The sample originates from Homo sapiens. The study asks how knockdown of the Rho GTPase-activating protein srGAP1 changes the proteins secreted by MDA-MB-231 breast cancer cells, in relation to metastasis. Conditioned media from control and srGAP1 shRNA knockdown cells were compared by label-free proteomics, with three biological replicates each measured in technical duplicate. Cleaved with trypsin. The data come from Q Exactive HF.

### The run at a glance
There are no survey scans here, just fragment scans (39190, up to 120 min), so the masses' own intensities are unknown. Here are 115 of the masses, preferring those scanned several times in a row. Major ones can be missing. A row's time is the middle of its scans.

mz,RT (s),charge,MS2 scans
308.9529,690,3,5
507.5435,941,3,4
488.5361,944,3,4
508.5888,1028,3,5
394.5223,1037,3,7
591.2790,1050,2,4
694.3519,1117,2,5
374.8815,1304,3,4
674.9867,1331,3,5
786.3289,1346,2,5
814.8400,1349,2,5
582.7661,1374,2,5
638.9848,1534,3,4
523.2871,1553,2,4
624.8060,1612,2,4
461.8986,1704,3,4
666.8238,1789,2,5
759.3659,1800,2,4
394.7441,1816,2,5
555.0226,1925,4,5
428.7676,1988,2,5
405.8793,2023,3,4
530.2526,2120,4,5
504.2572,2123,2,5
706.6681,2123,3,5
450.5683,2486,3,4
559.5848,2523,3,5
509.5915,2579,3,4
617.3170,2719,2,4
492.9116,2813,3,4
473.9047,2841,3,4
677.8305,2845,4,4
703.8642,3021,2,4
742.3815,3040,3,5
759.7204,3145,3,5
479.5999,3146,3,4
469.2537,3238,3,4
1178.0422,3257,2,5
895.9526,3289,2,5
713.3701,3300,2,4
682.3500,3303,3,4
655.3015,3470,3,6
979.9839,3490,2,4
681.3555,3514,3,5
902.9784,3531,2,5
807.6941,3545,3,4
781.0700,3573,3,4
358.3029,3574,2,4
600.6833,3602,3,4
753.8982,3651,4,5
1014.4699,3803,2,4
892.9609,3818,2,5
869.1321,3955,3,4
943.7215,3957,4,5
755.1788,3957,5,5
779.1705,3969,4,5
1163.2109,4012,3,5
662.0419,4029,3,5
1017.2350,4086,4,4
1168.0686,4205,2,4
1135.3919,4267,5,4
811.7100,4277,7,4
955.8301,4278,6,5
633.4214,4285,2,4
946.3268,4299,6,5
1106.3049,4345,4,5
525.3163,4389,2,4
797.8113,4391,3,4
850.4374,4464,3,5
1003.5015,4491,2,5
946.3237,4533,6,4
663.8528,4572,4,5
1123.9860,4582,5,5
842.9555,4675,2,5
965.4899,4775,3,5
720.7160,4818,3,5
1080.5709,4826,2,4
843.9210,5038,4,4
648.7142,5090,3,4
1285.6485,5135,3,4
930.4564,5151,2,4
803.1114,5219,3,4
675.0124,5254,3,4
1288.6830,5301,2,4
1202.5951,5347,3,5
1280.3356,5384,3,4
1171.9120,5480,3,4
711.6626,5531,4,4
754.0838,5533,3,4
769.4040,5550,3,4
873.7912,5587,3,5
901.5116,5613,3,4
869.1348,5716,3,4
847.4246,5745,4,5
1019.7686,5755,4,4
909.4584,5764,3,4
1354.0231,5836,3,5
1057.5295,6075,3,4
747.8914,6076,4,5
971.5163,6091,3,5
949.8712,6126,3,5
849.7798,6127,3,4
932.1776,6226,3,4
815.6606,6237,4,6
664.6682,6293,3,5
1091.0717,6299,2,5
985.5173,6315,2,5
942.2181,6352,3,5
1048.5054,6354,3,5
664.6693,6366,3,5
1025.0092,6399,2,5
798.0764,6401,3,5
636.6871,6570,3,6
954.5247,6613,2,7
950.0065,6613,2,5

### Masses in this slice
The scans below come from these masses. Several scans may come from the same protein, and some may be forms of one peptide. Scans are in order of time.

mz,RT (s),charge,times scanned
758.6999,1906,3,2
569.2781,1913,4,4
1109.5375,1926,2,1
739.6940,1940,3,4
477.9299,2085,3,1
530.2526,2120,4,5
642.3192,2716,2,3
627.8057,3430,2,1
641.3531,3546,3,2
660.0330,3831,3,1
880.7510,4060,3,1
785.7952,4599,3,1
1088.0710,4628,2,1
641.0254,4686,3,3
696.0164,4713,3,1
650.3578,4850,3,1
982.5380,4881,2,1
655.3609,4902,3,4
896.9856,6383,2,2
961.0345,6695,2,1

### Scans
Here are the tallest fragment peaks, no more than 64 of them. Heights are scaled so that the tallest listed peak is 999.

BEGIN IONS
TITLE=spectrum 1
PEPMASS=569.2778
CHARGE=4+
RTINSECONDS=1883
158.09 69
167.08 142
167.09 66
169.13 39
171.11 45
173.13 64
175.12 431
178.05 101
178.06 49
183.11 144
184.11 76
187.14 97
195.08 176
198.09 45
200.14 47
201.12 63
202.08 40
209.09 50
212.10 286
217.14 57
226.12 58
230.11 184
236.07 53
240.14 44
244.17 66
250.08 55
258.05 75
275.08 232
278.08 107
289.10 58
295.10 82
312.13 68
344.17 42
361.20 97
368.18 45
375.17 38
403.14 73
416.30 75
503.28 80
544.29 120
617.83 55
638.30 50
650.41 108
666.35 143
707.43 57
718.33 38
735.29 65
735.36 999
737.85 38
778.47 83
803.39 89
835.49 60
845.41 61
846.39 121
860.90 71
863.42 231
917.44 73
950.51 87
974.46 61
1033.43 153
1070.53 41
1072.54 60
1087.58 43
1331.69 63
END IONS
Fragment annotation:
m/z 175.12: y1
m/z 416.30: y3
m/z 707.43: y5
m/z 835.49: y6
m/z 950.51: y7
m/z 1087.58: y8
m/z 544.29: y8²⁺
m/z 617.83: y9²⁺
m/z 1331.69: y10
m/z 666.35: y10²⁺
m/z 803.39: y12²⁺
m/z 860.90: y13²⁺
m/z 917.44: y14²⁺
m/z 974.46: y15²⁺
m/z 230.11: b2
m/z 158.09: y1-NH3
m/z 200.14: y3-NH3²⁺
m/z 737.85: y11-NH3²⁺
m/z 212.10: b2-H2O
Peptide call: TQPNLDNC(cam)PFHDQPH(cam)LKR
Confidence: low
Alternative assignments: TQPNLDNC(cam)PFHD(cam)QPHLKR, very low
Localization is not certain.

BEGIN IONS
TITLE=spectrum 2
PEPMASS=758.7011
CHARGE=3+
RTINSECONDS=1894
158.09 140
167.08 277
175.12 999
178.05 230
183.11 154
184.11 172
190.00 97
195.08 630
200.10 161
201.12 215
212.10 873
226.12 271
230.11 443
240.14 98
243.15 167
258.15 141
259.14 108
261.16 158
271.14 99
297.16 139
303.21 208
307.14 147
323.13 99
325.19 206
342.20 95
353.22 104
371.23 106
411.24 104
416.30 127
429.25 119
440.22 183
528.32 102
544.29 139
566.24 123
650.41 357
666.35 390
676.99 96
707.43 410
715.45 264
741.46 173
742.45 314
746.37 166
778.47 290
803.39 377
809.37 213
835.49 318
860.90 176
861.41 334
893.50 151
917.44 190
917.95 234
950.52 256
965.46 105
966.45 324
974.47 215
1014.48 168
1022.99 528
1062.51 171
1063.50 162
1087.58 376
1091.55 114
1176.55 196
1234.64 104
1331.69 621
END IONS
Fragment annotation:
m/z 175.12: y1
m/z 303.21: y2
m/z 416.30: y3
m/z 707.43: y5
m/z 835.49: y6
m/z 950.52: y7
m/z 1087.58: y8
m/z 544.29: y8²⁺
m/z 1234.64: y9
m/z 1331.69: y10
m/z 666.35: y10²⁺
m/z 746.37: y11²⁺
m/z 803.39: y12²⁺
m/z 860.90: y13²⁺
m/z 917.44: y14²⁺
m/z 974.47: y15²⁺
m/z 1022.99: y16²⁺
m/z 230.11: b2
m/z 158.09: y1-NH3
m/z 965.46: y15-H2O²⁺
m/z 1014.48: y16-NH3²⁺
m/z 212.10: b2-H2O
m/z 226.12: int. QP
m/z 325.19: int. PNL
m/z 440.22: int. PNLD
m/z 861.41: y13²⁺ 13C
m/z 917.95: y14²⁺ 13C
Peptide call: TQPNLDNC(cam)PFHDQPH(cam)LKR
Confidence: low
Alternative assignments: TQPNLDNC(cam)PFH(cam)DQPHLKR, very low; TQPNLDNC(cam)PFHD(cam)QPHLKR, very low
Localization is not certain.

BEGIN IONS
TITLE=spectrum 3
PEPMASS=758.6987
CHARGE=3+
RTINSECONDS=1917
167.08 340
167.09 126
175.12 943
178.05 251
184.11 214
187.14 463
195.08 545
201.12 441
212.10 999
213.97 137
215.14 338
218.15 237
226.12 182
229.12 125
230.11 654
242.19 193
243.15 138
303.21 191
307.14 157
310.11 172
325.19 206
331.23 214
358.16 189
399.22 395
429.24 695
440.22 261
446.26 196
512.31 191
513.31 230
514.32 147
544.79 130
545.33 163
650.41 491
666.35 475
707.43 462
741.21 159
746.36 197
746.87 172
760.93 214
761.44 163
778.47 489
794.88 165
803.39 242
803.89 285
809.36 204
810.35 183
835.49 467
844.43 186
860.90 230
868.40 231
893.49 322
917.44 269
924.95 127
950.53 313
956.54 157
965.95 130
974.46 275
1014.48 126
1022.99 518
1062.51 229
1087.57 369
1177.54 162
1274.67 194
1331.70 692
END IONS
Fragment annotation:
m/z 175.12: y1
m/z 303.21: y2
m/z 650.41: y5
m/z 778.47: y6
m/z 893.49: y7
m/z 1087.57: y8
m/z 1331.70: y10
m/z 666.35: y10²⁺
m/z 746.36: y11²⁺
m/z 803.39: y12²⁺
m/z 860.90: y13²⁺
m/z 917.44: y14²⁺
m/z 974.46: y15²⁺
m/z 1022.99: y16²⁺
m/z 230.11: b2
m/z 761.44: y6-NH3
m/z 794.88: y12-NH3²⁺
m/z 965.95: y15-NH3²⁺
m/z 1014.48: y16-NH3²⁺
m/z 212.10: b2-H2O
m/z 201.12: int. LD-CO
m/z 226.12: int. QP
m/z 229.12: int. LD
m/z 242.19: int. LK
m/z 310.11: int. H(cam)D
m/z 325.19: int. PNL
m/z 440.22: int. PNLD
m/z 803.89: y12²⁺ 13C
Peptide call: TQPNLDNC(cam)PFH(cam)DQPHLKR
Confidence: low
Alternative assignments: TQPNLDNC(cam)PFHDQPH(cam)LKR, very low; TQPNLDNC(cam)PFHD(cam)QPHLKR, very low
Localization is not certain.

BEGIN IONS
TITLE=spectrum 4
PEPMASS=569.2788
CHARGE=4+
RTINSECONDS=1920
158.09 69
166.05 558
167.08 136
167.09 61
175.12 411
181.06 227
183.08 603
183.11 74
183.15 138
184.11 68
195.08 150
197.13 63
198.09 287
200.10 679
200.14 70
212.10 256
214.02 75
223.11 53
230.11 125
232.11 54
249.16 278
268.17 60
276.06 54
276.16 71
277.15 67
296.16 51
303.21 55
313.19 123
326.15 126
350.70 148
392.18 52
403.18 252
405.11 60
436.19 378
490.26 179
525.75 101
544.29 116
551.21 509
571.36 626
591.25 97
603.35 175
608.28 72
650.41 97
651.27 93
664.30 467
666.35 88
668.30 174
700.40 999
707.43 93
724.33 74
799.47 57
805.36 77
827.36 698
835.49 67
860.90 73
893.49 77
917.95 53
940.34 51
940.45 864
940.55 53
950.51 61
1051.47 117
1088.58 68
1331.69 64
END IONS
Fragment annotation:
m/z 175.12: y1
m/z 303.21: y2
m/z 707.43: y5
m/z 835.49: y6
m/z 950.51: y7
m/z 544.29: y8²⁺
m/z 1331.69: y10
m/z 666.35: y10²⁺
m/z 860.90: y13²⁺
m/z 230.11: b2
m/z 158.09: y1-NH3
m/z 200.14: y3-NH3²⁺
m/z 212.10: b2-H2O
Peptide call: TQPNLDNC(cam)PFHDQPH(cam)LKR
Confidence: very low
Alternative assignments: TQPNLDNC(cam)PFH(cam)DQPHLKR, very low
Localization is not certain.

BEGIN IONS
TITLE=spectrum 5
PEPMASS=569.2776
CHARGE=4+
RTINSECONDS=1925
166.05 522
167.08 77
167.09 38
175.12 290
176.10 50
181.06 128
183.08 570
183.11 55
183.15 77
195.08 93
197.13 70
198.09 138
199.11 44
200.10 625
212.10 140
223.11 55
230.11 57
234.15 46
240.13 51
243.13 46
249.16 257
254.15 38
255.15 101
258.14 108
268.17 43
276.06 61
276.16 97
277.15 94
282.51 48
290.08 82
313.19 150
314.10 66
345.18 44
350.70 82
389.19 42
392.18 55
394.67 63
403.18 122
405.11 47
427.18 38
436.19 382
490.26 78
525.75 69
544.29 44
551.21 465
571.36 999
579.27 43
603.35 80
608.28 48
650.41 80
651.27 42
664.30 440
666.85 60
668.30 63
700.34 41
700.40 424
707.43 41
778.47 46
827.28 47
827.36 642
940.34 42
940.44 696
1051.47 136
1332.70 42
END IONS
Fragment annotation:
m/z 175.12: y1
m/z 650.41: y5
m/z 778.47: y6
m/z 544.29: y8²⁺
m/z 230.11: b2
m/z 212.10: b2-H2O
Peptide call: TQPNLDNC(cam)PFH(cam)DQPHLKR
Confidence: very low
Alternative assignments: TQPNLDNC(cam)PFHD(cam)QPHLKR, very low
Localization is not certain.

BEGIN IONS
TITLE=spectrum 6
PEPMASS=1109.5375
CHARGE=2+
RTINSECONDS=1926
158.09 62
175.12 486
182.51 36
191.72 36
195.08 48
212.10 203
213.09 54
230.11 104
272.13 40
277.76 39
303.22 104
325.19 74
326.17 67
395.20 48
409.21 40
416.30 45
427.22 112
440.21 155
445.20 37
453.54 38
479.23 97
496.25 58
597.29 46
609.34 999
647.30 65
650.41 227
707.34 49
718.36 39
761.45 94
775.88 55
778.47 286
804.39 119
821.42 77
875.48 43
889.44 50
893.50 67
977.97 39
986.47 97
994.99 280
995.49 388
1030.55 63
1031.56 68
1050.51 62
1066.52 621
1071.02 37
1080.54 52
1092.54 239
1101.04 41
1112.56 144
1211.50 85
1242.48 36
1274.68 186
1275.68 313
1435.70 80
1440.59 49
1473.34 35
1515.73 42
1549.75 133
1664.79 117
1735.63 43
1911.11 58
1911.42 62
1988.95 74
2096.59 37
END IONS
Fragment annotation:
m/z 175.12: y1
m/z 303.22: y2
m/z 416.30: y3
m/z 650.41: y5
m/z 778.47: y6
m/z 893.50: y7
m/z 1030.55: y8
m/z 1274.68: y10
m/z 1549.75: y12
m/z 1664.79: y13
m/z 889.44: y14²⁺
m/z 1988.95: y16
m/z 994.99: y16²⁺
m/z 230.11: b2
m/z 1440.59: b12
m/z 158.09: y1-NH3
m/z 761.45: y6-NH3
m/z 875.48: y7-H2O
m/z 986.47: y16-NH3²⁺
m/z 212.10: b2-H2O
m/z 213.09: b2-NH3
m/z 325.19: int. PNL
m/z 440.21: int. PNLD
m/z 995.49: y16²⁺ 13C
m/z 1031.56: y8 13C
Peptide call: TQPNLDN(deam)C(cam)PFHDQPHLKR
Confidence: low

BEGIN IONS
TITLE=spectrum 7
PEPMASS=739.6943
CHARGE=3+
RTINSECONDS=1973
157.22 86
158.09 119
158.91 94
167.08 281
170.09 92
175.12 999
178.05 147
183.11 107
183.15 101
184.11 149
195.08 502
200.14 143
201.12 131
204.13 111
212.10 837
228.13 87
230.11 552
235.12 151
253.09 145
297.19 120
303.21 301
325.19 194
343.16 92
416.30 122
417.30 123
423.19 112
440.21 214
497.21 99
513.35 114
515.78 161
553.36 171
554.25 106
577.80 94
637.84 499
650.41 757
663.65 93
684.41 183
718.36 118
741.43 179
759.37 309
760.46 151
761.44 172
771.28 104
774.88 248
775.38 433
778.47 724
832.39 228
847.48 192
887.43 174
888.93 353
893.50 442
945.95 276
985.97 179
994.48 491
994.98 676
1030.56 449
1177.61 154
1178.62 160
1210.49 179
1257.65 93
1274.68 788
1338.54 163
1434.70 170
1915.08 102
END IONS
Fragment annotation:
m/z 175.12: y1
m/z 303.21: y2
m/z 416.30: y3
m/z 553.36: y4
m/z 650.41: y5
m/z 778.47: y6
m/z 893.50: y7
m/z 1030.56: y8
m/z 515.78: y8²⁺
m/z 1177.61: y9
m/z 1274.68: y10
m/z 637.84: y10²⁺
m/z 1434.70: y11
m/z 774.88: y12²⁺
m/z 832.39: y13²⁺
m/z 888.93: y14²⁺
m/z 945.95: y15²⁺
m/z 994.48: y16²⁺
m/z 230.11: b2
m/z 158.09: y1-NH3
m/z 200.14: y3-NH3²⁺
m/z 761.44: y6-NH3
m/z 1257.65: y10-NH3
m/z 985.97: y16-NH3²⁺
m/z 212.10: b2-H2O
m/z 228.13: int. NL
m/z 235.12: int. PH
m/z 253.09: int. HD
m/z 325.19: int. PNL
m/z 343.16: int. NLD
m/z 440.21: int. PNLD
m/z 497.21: int. PFHD
m/z 554.25: int. PNLDN
m/z 775.38: y12²⁺ 13C
m/z 994.98: y16²⁺ 13C
m/z 1178.62: y9 13C
Peptide call: TQPNLDNC(cam)PFHDQPHLKR
Confidence: high

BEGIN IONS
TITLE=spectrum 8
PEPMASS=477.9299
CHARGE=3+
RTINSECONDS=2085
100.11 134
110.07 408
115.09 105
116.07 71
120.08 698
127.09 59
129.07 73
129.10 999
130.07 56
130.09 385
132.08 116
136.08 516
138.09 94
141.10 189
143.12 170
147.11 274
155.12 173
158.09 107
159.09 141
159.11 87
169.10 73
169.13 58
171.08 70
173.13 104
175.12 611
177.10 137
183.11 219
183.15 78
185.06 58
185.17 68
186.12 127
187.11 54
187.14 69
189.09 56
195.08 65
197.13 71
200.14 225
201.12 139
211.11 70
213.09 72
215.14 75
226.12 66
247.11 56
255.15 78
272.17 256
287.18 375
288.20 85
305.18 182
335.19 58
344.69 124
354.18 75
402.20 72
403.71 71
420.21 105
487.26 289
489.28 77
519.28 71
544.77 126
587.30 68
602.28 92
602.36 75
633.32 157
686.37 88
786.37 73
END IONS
Fragment annotation:
m/z 147.11: y1
m/z 305.18: y3
m/z 420.21: y4
m/z 519.28: y5
m/z 633.32: y6
m/z 587.30: b5
m/z 686.37: b6
m/z 129.10: y1-H2O
m/z 130.09: y1-NH3
m/z 116.07: y2-NH3²⁺
m/z 402.20: y4-H2O
m/z 189.09: a2
Peptide call: TDKIEVINVDGTK
Confidence: high

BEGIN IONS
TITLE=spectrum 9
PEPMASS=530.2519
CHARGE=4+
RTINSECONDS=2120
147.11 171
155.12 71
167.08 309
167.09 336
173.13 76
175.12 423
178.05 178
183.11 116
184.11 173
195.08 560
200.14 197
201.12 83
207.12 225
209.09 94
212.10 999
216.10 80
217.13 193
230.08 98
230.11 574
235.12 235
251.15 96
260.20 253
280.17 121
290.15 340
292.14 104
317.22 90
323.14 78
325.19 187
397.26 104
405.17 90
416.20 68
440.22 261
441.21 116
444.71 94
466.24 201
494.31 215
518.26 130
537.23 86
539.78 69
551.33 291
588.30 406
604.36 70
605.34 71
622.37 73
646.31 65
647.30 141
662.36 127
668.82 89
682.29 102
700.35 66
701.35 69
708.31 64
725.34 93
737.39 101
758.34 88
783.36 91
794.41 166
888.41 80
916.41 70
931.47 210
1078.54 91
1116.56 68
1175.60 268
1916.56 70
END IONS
Against scan 7, the neutral mass is about 99.08 Da lighter. Shared peaks include scan 7's b2. Moved by the same mass, divided by the ion's charge: that scan's y8 to 931.47 (y7 here), y8²⁺ to 466.24 (y7²⁺ here), y9 to 1078.54 (y8 here), y10 to 1175.60 (y9 here), y10²⁺ to 588.30 (y9²⁺ here).
Fragment annotation:
m/z 147.11: y1
m/z 260.20: y2
m/z 397.26: y3
m/z 494.31: y4
m/z 622.37: y5
m/z 737.39: y6
m/z 931.47: y7
m/z 466.24: y7²⁺
m/z 1078.54: y8
m/z 539.78: y8²⁺
m/z 1175.60: y9
m/z 588.30: y9²⁺
m/z 725.34: y11²⁺
m/z 230.11: b2
m/z 441.21: b4
m/z 783.36: b7
m/z 605.34: y5-NH3
m/z 212.10: b2-H2O
m/z 682.29: b11-H2O²⁺
m/z 325.19: int. PNL
m/z 440.22: int. PNLD
Peptide call: TQPNLDNC(cam)PFH(cam)DQPHLK
Confidence: low
Alternative assignments: TQPNLDNC(cam)PFHD(cam)QPHLK, very low
Localization is not certain.

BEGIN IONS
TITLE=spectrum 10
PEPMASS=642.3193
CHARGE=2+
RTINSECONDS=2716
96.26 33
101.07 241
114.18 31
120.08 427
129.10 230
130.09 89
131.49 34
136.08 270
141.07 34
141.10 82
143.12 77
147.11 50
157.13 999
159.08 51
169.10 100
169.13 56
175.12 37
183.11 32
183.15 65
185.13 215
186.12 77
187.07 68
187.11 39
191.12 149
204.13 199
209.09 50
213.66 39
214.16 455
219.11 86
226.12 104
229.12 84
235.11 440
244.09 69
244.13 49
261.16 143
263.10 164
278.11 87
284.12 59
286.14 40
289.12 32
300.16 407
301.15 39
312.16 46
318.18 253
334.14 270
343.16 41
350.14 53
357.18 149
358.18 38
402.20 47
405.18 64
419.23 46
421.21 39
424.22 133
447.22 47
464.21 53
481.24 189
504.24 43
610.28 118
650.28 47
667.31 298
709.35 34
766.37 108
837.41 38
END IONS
Fragment annotation:
m/z 204.13: y1
m/z 318.18: y2
m/z 481.24: y3
m/z 610.28: y4
m/z 667.31: y5
m/z 766.37: y6
m/z 837.41: y7
m/z 185.13: b2
m/z 300.16: b3
m/z 447.22: b4
m/z 186.12: y1-H2O
m/z 187.11: y1-NH3
m/z 301.15: y2-NH3
m/z 464.21: y3-NH3
m/z 650.28: y5-NH3
m/z 157.13: a2
m/z 419.23: a4
m/z 159.08: int. GE-CO
m/z 187.07: int. GE
m/z 191.12: int. FA-CO
m/z 219.11: int. FA
m/z 229.12: int. LD
m/z 235.11: int. DF-CO
m/z 263.10: int. DF
m/z 278.11: int. YN
m/z 286.14: int. VGE
m/z 334.14: int. DFA
m/z 350.14: int. GEY
m/z 357.18: int. AVGE
m/z 120.08: imm F
m/z 136.08: imm Y
Peptide call: ALDFAVGEYNK(cam)
Confidence: very low
Alternative assignments: ALDFAVGE(cam)YNK, very low
Localization is not certain.

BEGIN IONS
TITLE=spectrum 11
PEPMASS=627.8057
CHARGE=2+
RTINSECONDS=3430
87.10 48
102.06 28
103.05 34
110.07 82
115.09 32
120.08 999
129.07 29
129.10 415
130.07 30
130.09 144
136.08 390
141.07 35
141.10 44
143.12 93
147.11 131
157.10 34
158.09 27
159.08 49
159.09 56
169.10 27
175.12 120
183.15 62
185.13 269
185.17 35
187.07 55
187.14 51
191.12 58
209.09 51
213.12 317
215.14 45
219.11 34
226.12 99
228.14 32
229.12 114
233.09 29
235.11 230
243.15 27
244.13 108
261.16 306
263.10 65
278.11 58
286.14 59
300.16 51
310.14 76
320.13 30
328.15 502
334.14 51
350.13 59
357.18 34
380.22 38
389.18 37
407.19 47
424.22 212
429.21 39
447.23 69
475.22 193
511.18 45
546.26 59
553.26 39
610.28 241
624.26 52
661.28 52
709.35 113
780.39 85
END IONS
Fragment annotation:
m/z 147.11: y1
m/z 261.16: y2
m/z 424.22: y3
m/z 553.26: y4
m/z 610.28: y5
m/z 709.35: y6
m/z 780.39: y7
m/z 213.12: b2
m/z 328.15: b3
m/z 475.22: b4
m/z 546.26: b5
m/z 129.10: y1-H2O
m/z 130.09: y1-NH3
m/z 243.15: y2-H2O
m/z 244.13: y2-NH3
m/z 407.19: y3-NH3
m/z 310.14: b3-H2O
m/z 185.13: a2
m/z 300.16: a3
m/z 447.23: a4
m/z 157.10: int. VG
m/z 159.08: int. GE-CO
m/z 187.07: int. GE
m/z 191.12: int. FA-CO
m/z 219.11: int. FA
m/z 228.14: int. AVG
m/z 229.12: int. LD
m/z 235.11: int. DF-CO
m/z 263.10: int. DF
m/z 278.11: int. YN
m/z 286.14: int. VGE
m/z 334.14: int. DFA
m/z 350.13: int. GEY
m/z 357.18: int. AVGE
m/z 102.06: imm E
m/z 120.08: imm F
m/z 136.08: imm Y
Peptide call: (fo)-ALDFAVGEYNK
Confidence: fairly high

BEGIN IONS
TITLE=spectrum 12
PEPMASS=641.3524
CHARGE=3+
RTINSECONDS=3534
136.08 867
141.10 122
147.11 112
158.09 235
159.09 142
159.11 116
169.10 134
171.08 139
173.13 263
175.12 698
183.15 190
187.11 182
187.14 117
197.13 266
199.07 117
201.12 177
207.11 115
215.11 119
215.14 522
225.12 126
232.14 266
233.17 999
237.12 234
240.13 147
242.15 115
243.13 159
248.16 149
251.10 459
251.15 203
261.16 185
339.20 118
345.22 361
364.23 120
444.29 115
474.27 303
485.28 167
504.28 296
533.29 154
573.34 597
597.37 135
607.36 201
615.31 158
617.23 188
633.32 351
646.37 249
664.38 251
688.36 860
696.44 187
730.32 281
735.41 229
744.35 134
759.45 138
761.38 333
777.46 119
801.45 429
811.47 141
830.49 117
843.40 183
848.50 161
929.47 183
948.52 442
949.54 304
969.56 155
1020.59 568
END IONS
Fragment annotation:
m/z 175.12: y1
m/z 232.14: y2
m/z 345.22: y3
m/z 474.27: y4
m/z 573.34: y5
m/z 688.36: y6
m/z 801.45: y7
m/z 948.52: y8
m/z 597.37: b6
m/z 696.44: b7
m/z 811.47: b8
m/z 158.09: y1-NH3
m/z 215.11: y2-NH3
m/z 240.13: b2-NH3
m/z 136.08: imm Y
Peptide call: KQIVAGVN(deam)YFLDVELGR
Confidence: high

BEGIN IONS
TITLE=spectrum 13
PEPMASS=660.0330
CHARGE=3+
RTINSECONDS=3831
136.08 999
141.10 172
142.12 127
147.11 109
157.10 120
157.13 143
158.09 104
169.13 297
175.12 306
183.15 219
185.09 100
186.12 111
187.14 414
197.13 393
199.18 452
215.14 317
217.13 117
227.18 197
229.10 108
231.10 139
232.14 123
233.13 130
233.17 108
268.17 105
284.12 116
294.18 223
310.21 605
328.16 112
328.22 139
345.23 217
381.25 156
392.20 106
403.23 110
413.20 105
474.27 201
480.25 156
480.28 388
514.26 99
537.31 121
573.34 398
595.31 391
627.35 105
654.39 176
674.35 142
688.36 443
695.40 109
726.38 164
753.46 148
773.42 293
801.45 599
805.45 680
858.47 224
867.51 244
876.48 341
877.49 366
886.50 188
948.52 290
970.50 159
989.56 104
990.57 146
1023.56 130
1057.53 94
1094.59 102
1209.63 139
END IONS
Fragment annotation:
m/z 175.12: y1
m/z 232.14: y2
m/z 345.23: y3
m/z 474.27: y4
m/z 573.34: y5
m/z 688.36: y6
m/z 801.45: y7
m/z 948.52: y8
m/z 654.39: b6
m/z 753.46: b7
m/z 867.51: b8
m/z 158.09: y1-NH3
m/z 136.08: imm Y
Peptide call: K(cam)QIVAGVNYFLDVELGR
Confidence: low
Alternative assignments: (cam)-KQIVAGVNYFLDVELGR, low
Localization is not certain.

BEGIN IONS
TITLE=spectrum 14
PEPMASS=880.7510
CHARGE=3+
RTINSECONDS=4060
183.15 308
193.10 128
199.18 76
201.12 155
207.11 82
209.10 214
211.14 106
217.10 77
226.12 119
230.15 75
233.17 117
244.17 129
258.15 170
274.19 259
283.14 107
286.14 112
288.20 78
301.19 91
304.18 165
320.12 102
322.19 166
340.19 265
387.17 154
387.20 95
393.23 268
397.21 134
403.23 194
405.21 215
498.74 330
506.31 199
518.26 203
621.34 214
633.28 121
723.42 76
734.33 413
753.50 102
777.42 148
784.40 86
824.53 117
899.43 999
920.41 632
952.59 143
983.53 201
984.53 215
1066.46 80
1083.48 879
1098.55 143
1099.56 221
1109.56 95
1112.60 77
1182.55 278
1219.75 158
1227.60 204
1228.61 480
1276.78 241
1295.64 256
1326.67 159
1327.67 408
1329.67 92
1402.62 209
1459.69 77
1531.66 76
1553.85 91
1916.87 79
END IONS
Fragment annotation:
m/z 274.19: y2
m/z 403.23: y3
m/z 518.26: y4
m/z 633.28: y5
m/z 734.33: y6
m/z 920.41: y7
m/z 1083.48: y8
m/z 1182.55: y9
m/z 1402.62: y11
m/z 1531.66: y12
m/z 209.10: b2
m/z 322.19: b3
m/z 393.23: b4
m/z 506.31: b5
m/z 621.34: b6
m/z 784.40: b7
m/z 899.43: b8
m/z 498.74: b9²⁺
m/z 1109.56: b10
m/z 1295.64: b12
m/z 1066.46: y8-NH3
m/z 304.18: b3-H2O
m/z 183.15: int. PL-CO
m/z 211.14: int. PL
m/z 340.19: int. PLE
m/z 397.21: int. PLEG
Peptide call: HAIAIDYDPLEGYVYWTDDEVR
Confidence: high

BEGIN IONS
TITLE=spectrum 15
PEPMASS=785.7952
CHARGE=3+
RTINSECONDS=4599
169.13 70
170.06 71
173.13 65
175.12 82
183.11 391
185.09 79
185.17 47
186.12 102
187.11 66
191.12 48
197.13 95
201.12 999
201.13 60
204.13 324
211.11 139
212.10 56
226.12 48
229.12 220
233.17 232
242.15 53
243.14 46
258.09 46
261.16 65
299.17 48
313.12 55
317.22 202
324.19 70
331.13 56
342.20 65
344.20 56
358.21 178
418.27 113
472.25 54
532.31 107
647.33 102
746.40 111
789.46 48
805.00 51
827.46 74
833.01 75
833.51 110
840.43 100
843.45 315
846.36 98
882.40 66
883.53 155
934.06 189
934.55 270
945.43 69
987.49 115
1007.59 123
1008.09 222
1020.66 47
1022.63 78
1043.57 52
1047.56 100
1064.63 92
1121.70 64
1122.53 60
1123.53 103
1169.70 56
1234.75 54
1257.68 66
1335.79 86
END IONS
Fragment annotation:
m/z 204.13: y2
m/z 317.22: y3
m/z 418.27: y4
m/z 532.31: y5
m/z 647.33: y6
m/z 746.40: y7
m/z 833.01: y16²⁺
m/z 883.53: y17²⁺
m/z 934.06: y18²⁺
m/z 1007.59: y19²⁺
m/z 229.12: b2
m/z 342.20: b3
m/z 186.12: y2-H2O
m/z 187.11: y2-NH3
m/z 827.46: y8-H2O
m/z 211.11: b2-H2O
m/z 324.19: b3-H2O
m/z 201.12: a2
m/z 169.13: int. PV-CO
m/z 197.13: int. PV
m/z 233.17: int. LF-CO
m/z 261.16: int. LF
m/z 313.12: int. DNT-H2O
m/z 331.13: int. DNT
m/z 833.51: y16²⁺ 13C
m/z 934.55: y18²⁺ 13C
m/z 1008.09: y19²⁺ 13C
Peptide call: EVLFTTGLIRPVALVVDNTLGK
Confidence: high

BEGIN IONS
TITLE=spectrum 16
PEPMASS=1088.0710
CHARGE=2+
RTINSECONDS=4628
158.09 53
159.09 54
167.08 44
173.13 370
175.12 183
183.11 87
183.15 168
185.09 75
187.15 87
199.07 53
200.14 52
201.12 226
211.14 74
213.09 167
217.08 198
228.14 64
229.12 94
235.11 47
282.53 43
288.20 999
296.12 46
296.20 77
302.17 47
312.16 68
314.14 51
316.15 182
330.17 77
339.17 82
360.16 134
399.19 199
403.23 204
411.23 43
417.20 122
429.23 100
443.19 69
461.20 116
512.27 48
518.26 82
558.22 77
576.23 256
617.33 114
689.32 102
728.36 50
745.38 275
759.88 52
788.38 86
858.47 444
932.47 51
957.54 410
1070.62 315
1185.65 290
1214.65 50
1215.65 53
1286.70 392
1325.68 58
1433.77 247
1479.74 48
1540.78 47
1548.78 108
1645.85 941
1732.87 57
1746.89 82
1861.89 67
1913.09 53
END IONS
Fragment annotation:
m/z 175.12: y1
m/z 288.20: y2
m/z 403.23: y3
m/z 518.26: y4
m/z 617.33: y5
m/z 745.38: y6
m/z 858.47: y7
m/z 957.54: y8
m/z 1070.62: y9
m/z 1185.65: y10
m/z 1286.70: y11
m/z 1433.77: y12
m/z 1548.78: y13
m/z 1645.85: y14
m/z 1746.89: y15
m/z 201.12: b2
m/z 429.23: b4
m/z 158.09: y1-NH3
m/z 728.36: y6-NH3
m/z 183.11: b2-H2O
m/z 296.20: b3-H2O
m/z 411.23: b4-H2O
m/z 512.27: b5-H2O
m/z 1540.78: b14-H2O
m/z 173.13: a2
m/z 185.09: int. PD-CO
m/z 199.07: int. DT-H2O
m/z 200.14: int. QV-CO
m/z 213.09: int. PD
m/z 217.08: int. DT
m/z 228.14: int. QV
m/z 229.12: int. LD
m/z 296.12: int. DTP-H2O
m/z 312.16: int. LDT-H2O
m/z 314.14: int. DTP
m/z 316.15: int. SLD
m/z 330.17: int. LDT
m/z 360.16: int. PDF
m/z 417.20: int. SLDT
m/z 461.20: int. TPDF
m/z 576.23: int. PDFTD
m/z 689.32: int. PDFTDI
Peptide call: ISLDTPDFTDIVLQVDDIR
Confidence: high

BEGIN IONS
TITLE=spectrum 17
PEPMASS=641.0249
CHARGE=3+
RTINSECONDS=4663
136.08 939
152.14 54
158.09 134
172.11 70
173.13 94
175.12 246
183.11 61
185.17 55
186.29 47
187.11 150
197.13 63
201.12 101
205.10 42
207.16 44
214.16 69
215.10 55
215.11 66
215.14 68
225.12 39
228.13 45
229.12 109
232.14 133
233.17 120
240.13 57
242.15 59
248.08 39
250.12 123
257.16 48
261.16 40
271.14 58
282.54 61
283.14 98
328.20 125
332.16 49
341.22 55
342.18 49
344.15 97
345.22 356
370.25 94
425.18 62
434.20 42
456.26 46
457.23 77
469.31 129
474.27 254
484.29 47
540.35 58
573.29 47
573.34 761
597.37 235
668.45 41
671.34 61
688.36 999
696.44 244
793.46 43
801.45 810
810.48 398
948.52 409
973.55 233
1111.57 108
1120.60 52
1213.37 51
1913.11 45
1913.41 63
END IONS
Relative to scan 12, this peptide measures about 0.98 Da lighter. The peaks in common include scan 12's y1, y2, y3, y4, y5, y6, y7 and y8. Shifted by that mass: that scan's b8 to 810.48.
Fragment annotation:
m/z 175.12: y1
m/z 232.14: y2
m/z 345.22: y3
m/z 474.27: y4
m/z 573.34: y5
m/z 688.36: y6
m/z 801.45: y7
m/z 948.52: y8
m/z 1111.57: y9
m/z 257.16: b2
m/z 370.25: b3
m/z 469.31: b4
m/z 540.35: b5
m/z 597.37: b6
m/z 696.44: b7
m/z 810.48: b8
m/z 973.55: b9
m/z 158.09: y1-NH3
m/z 215.11: y2-NH3
m/z 328.20: y3-NH3
m/z 456.26: y4-H2O
m/z 671.34: y6-NH3
m/z 240.13: b2-NH3
m/z 793.46: b8-NH3
m/z 668.45: a7
m/z 187.11: int. DV-CO
m/z 201.12: int. LD-CO
m/z 214.16: int. QI-CO
m/z 215.10: int. DV
m/z 228.13: int. VAG
m/z 229.12: int. LD
m/z 233.17: int. FL-CO
m/z 242.15: int. QI
m/z 261.16: int. FL
m/z 271.14: int. GVN
m/z 341.22: int. QIV
m/z 342.18: int. AGVN
m/z 344.15: int. DVE
m/z 425.18: int. NYF
m/z 434.20: int. GVNY
m/z 457.23: int. LDVE
m/z 136.08: imm Y
Peptide call: KQIVAGVNYFLDVELGR
Confidence: high

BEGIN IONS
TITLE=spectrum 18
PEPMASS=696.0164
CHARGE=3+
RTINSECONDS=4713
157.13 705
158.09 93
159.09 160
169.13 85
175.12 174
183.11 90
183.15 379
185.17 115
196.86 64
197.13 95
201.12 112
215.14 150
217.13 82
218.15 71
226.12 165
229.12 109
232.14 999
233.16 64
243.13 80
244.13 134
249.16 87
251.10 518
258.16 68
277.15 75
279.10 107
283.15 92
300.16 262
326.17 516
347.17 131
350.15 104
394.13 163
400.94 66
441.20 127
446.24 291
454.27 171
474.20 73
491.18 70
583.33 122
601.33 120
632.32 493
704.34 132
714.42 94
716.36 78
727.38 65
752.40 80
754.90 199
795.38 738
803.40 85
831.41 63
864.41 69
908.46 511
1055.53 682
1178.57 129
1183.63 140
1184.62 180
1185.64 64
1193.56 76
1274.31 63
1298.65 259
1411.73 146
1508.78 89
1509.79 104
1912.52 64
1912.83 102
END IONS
Fragment annotation:
m/z 175.12: y1
m/z 232.14: y2
m/z 347.17: y3
m/z 446.24: y4
m/z 632.32: y5
m/z 795.38: y6
m/z 908.46: y7
m/z 1055.53: y8
m/z 1183.63: y9
m/z 1298.65: y10
m/z 1411.73: y11
m/z 1508.78: y12
m/z 754.90: y12²⁺
m/z 300.16: b3
m/z 1178.57: b10
m/z 158.09: y1-NH3
m/z 803.40: y13-H2O²⁺
m/z 157.13: a2
m/z 201.12: int. ID-CO
m/z 229.12: int. ID
m/z 244.13: int. DK
m/z 249.16: int. IY-CO
m/z 251.10: int. DY-CO
m/z 277.15: int. IY
m/z 279.10: int. DY
m/z 326.17: int. DPL
m/z 350.15: int. YW
m/z 394.13: int. DYD
m/z 441.20: int. DPLD
m/z 454.27: int. PLDK
m/z 491.18: int. DYDP
m/z 601.33: int. PLDKF
m/z 714.42: int. PLDKFI
m/z 159.09: imm W
m/z 1509.79: y12 13C
Peptide call: AIDYDPLDKFIYWVDGR
Confidence: high

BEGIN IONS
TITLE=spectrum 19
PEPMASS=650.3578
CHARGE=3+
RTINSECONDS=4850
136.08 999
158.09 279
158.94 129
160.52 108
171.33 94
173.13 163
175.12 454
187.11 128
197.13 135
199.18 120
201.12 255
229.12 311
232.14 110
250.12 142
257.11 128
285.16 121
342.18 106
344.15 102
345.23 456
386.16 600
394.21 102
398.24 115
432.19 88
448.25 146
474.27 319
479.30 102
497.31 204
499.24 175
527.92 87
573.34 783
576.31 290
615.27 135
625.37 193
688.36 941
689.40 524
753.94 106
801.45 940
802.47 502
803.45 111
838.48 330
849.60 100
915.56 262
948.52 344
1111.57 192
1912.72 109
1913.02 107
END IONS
Relative to scan 17, this peptide measures about 28.00 Da heavier. The peaks in common include that scan's y2, y3, y4, y5, y6, y7, y8 and y9. Shifted by that mass: that scan's b2 to 285.16, b3 to 398.24, b4 to 497.31, b6 to 625.37, b8 to 838.48.
Fragment annotation:
m/z 175.12: y1
m/z 232.14: y2
m/z 345.23: y3
m/z 474.27: y4
m/z 573.34: y5
m/z 688.36: y6
m/z 801.45: y7
m/z 948.52: y8
m/z 1111.57: y9
m/z 285.16: b2
m/z 398.24: b3
m/z 497.31: b4
m/z 625.37: b6
m/z 838.48: b8
m/z 158.09: y1-NH3
m/z 479.30: b4-H2O
m/z 201.12: int. LD-CO
m/z 229.12: int. LD
m/z 342.18: int. AGVN
m/z 344.15: int. DVE
m/z 136.08: imm Y
Peptide call: (fo)-KQIVAGVNYFLDVELGR
Confidence: fairly high

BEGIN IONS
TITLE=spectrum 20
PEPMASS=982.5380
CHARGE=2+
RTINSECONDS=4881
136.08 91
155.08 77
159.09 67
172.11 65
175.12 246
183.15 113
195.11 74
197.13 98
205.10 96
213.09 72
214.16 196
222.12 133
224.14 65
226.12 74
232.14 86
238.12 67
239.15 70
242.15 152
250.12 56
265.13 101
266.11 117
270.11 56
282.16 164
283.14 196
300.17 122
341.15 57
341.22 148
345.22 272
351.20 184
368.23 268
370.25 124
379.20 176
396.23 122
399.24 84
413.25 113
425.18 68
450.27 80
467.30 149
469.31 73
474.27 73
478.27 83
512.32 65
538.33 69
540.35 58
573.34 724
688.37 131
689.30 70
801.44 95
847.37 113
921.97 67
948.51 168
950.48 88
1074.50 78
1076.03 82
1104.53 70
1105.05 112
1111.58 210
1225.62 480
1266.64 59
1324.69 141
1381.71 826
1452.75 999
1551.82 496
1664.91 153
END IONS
Against scan 17, this peptide measures about 43.01 Da heavier. The peaks in common include scan 17's y2, y3, y4, y5, y6, y7, y8 and y9. Shifted by that mass: scan 17's b2 to 300.17, b3 to 413.25, b4 to 512.32.
Fragment annotation:
m/z 175.12: y1
m/z 232.14: y2
m/z 345.22: y3
m/z 474.27: y4
m/z 573.34: y5
m/z 688.37: y6
m/z 801.44: y7
m/z 948.51: y8
m/z 1111.58: y9
m/z 1225.62: y10
m/z 1324.69: y11
m/z 1381.71: y12
m/z 1452.75: y13
m/z 1551.82: y14
m/z 1664.91: y15
m/z 172.11: b1
m/z 300.17: b2
m/z 413.25: b3
m/z 512.32: b4
m/z 282.16: b2-H2O
m/z 283.14: b2-NH3
m/z 396.23: b3-NH3
m/z 214.16: int. QI-CO
m/z 242.15: int. QI
m/z 341.22: int. QIV
m/z 425.18: int. NYF
m/z 136.08: imm Y
Peptide call: (carb)-KQIVAGVNYFLDVELGR
Confidence: fairly high

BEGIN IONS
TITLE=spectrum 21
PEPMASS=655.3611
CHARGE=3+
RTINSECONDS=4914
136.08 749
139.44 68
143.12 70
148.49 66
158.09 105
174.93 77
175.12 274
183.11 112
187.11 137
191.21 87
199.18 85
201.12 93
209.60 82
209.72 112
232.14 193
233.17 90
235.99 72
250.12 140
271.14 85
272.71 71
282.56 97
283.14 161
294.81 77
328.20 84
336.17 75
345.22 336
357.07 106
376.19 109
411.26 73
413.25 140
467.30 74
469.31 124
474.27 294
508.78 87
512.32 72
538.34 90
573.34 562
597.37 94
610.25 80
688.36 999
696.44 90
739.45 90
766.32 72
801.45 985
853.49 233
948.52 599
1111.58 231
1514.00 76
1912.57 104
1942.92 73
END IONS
Same neutral mass as scan 20, at another charge. The peaks in common include that scan's y2, y3, y4, y5, y6, y7, y8 and y9.
Fragment annotation:
m/z 175.12: y1
m/z 232.14: y2
m/z 345.22: y3
m/z 474.27: y4
m/z 573.34: y5
m/z 688.36: y6
m/z 801.45: y7
m/z 948.52: y8
m/z 1111.58: y9
m/z 413.25: b3
m/z 512.32: b4
m/z 739.45: b7
m/z 853.49: b8
m/z 508.78: b9²⁺
m/z 158.09: y1-NH3
m/z 328.20: y3-NH3
m/z 336.17: y6-NH3²⁺
m/z 283.14: b2-NH3
m/z 271.14: int. GVN
m/z 376.19: int. FLD
m/z 136.08: imm Y
Peptide call: (carb)-KQIVAGVNYFLDVELGR
Confidence: fairly high

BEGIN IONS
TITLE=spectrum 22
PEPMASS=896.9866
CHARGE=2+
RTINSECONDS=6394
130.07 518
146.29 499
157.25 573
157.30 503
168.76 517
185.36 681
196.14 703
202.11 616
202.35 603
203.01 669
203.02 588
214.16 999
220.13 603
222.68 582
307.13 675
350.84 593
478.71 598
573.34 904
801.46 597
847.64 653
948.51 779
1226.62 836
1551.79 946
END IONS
Relative to scan 17, this peptide measures about 128.09 Da lighter. The peaks in common include that scan's y5, y7 and y8.
Fragment annotation:
m/z 573.34: y5
m/z 801.46: y7
m/z 948.51: y8
m/z 1551.79: y14
m/z 214.16: a2
Peptide call: QIVAGVNYFLDVELGR
Confidence: fairly high

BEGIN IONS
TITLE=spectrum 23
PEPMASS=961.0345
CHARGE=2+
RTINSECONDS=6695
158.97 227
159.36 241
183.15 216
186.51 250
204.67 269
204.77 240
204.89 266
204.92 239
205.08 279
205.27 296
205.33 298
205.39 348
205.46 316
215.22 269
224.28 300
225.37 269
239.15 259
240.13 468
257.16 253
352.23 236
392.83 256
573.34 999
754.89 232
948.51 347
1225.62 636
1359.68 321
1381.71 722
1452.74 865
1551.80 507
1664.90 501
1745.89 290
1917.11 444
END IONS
Same neutral mass as scan 17, at another charge, but 34 min later. Recurring here: scan 17's b2, y5 and y8.
Fragment annotation:
m/z 573.34: y5
m/z 948.51: y8
m/z 1225.62: y10
m/z 1381.71: y12
m/z 1452.74: y13
m/z 1551.80: y14
m/z 1664.90: y15
m/z 257.16: b2
m/z 239.15: b2-H2O
m/z 240.13: b2-NH3
m/z 352.23: b3-H2O
Peptide call: KQIVAGVNYFLDVELGR
Confidence: fairly high

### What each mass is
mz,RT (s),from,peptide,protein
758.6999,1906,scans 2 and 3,TQPNLDNC(cam)PFH(cam)DQPHLKR (uncertain),"CST3, if the peptide is right"
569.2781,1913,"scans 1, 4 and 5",TQPNLDNC(cam)PFHDQPH(cam)LKR (uncertain),"CST3, if the peptide is right"
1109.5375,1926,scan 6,TQPNLDN(deam)C(cam)PFHDQPHLKR (only a guess),"CST3, if the peptide is right"
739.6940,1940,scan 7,TQPNLDNC(cam)PFHDQPHLKR,CST3
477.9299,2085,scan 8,TDKIEVINVDGTK,LRP5
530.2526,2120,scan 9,TQPNLDNC(cam)PFH(cam)DQPHLK (uncertain),"CST3, if the peptide is right"
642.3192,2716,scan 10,ALDFAVGEYNK(cam) (only a guess),"CST3, if the peptide is right"
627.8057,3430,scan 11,(fo)-ALDFAVGEYNK,CST3
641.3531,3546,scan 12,KQIVAGVN(deam)YFLDVELGR,CST3
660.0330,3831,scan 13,K(cam)QIVAGVNYFLDVELGR (site uncertain),CST3
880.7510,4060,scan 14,HAIAIDYDPLEGYVYWTDDEVR,LRP5
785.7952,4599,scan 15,EVLFTTGLIRPVALVVDNTLGK,LRP5
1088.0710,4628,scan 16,ISLDTPDFTDIVLQVDDIR,LRP5
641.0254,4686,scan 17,KQIVAGVNYFLDVELGR,CST3
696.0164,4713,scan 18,AIDYDPLDKFIYWVDGR,LRP5
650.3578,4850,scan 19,(fo)-KQIVAGVNYFLDVELGR,CST3
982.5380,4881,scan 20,(carb)-KQIVAGVNYFLDVELGR,CST3
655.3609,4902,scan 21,(carb)-KQIVAGVNYFLDVELGR,CST3
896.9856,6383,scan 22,QIVAGVNYFLDVELGR,CST3
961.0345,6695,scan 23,KQIVAGVNYFLDVELGR,CST3

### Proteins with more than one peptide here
- Scans 7, 11, 12, 13, 17, 19, 20, 21, 22 and 23: 4 peptides of Cystatin-C (CST3, P01034). These scans cover residues 52-62, 80-96 and 102-119 of its 146 residues. Scans 1, 2, 3, 4, 5, 6, 9 and 10 may belong here too.
- Scans 8, 14, 15, 16 and 18: 5 peptides of Low-density lipoprotein receptor-related protein 5 (LRP5, O75197). These scans cover residues 355-395, 524-536, 981-997 and 1104-1125 of its 1615 residues.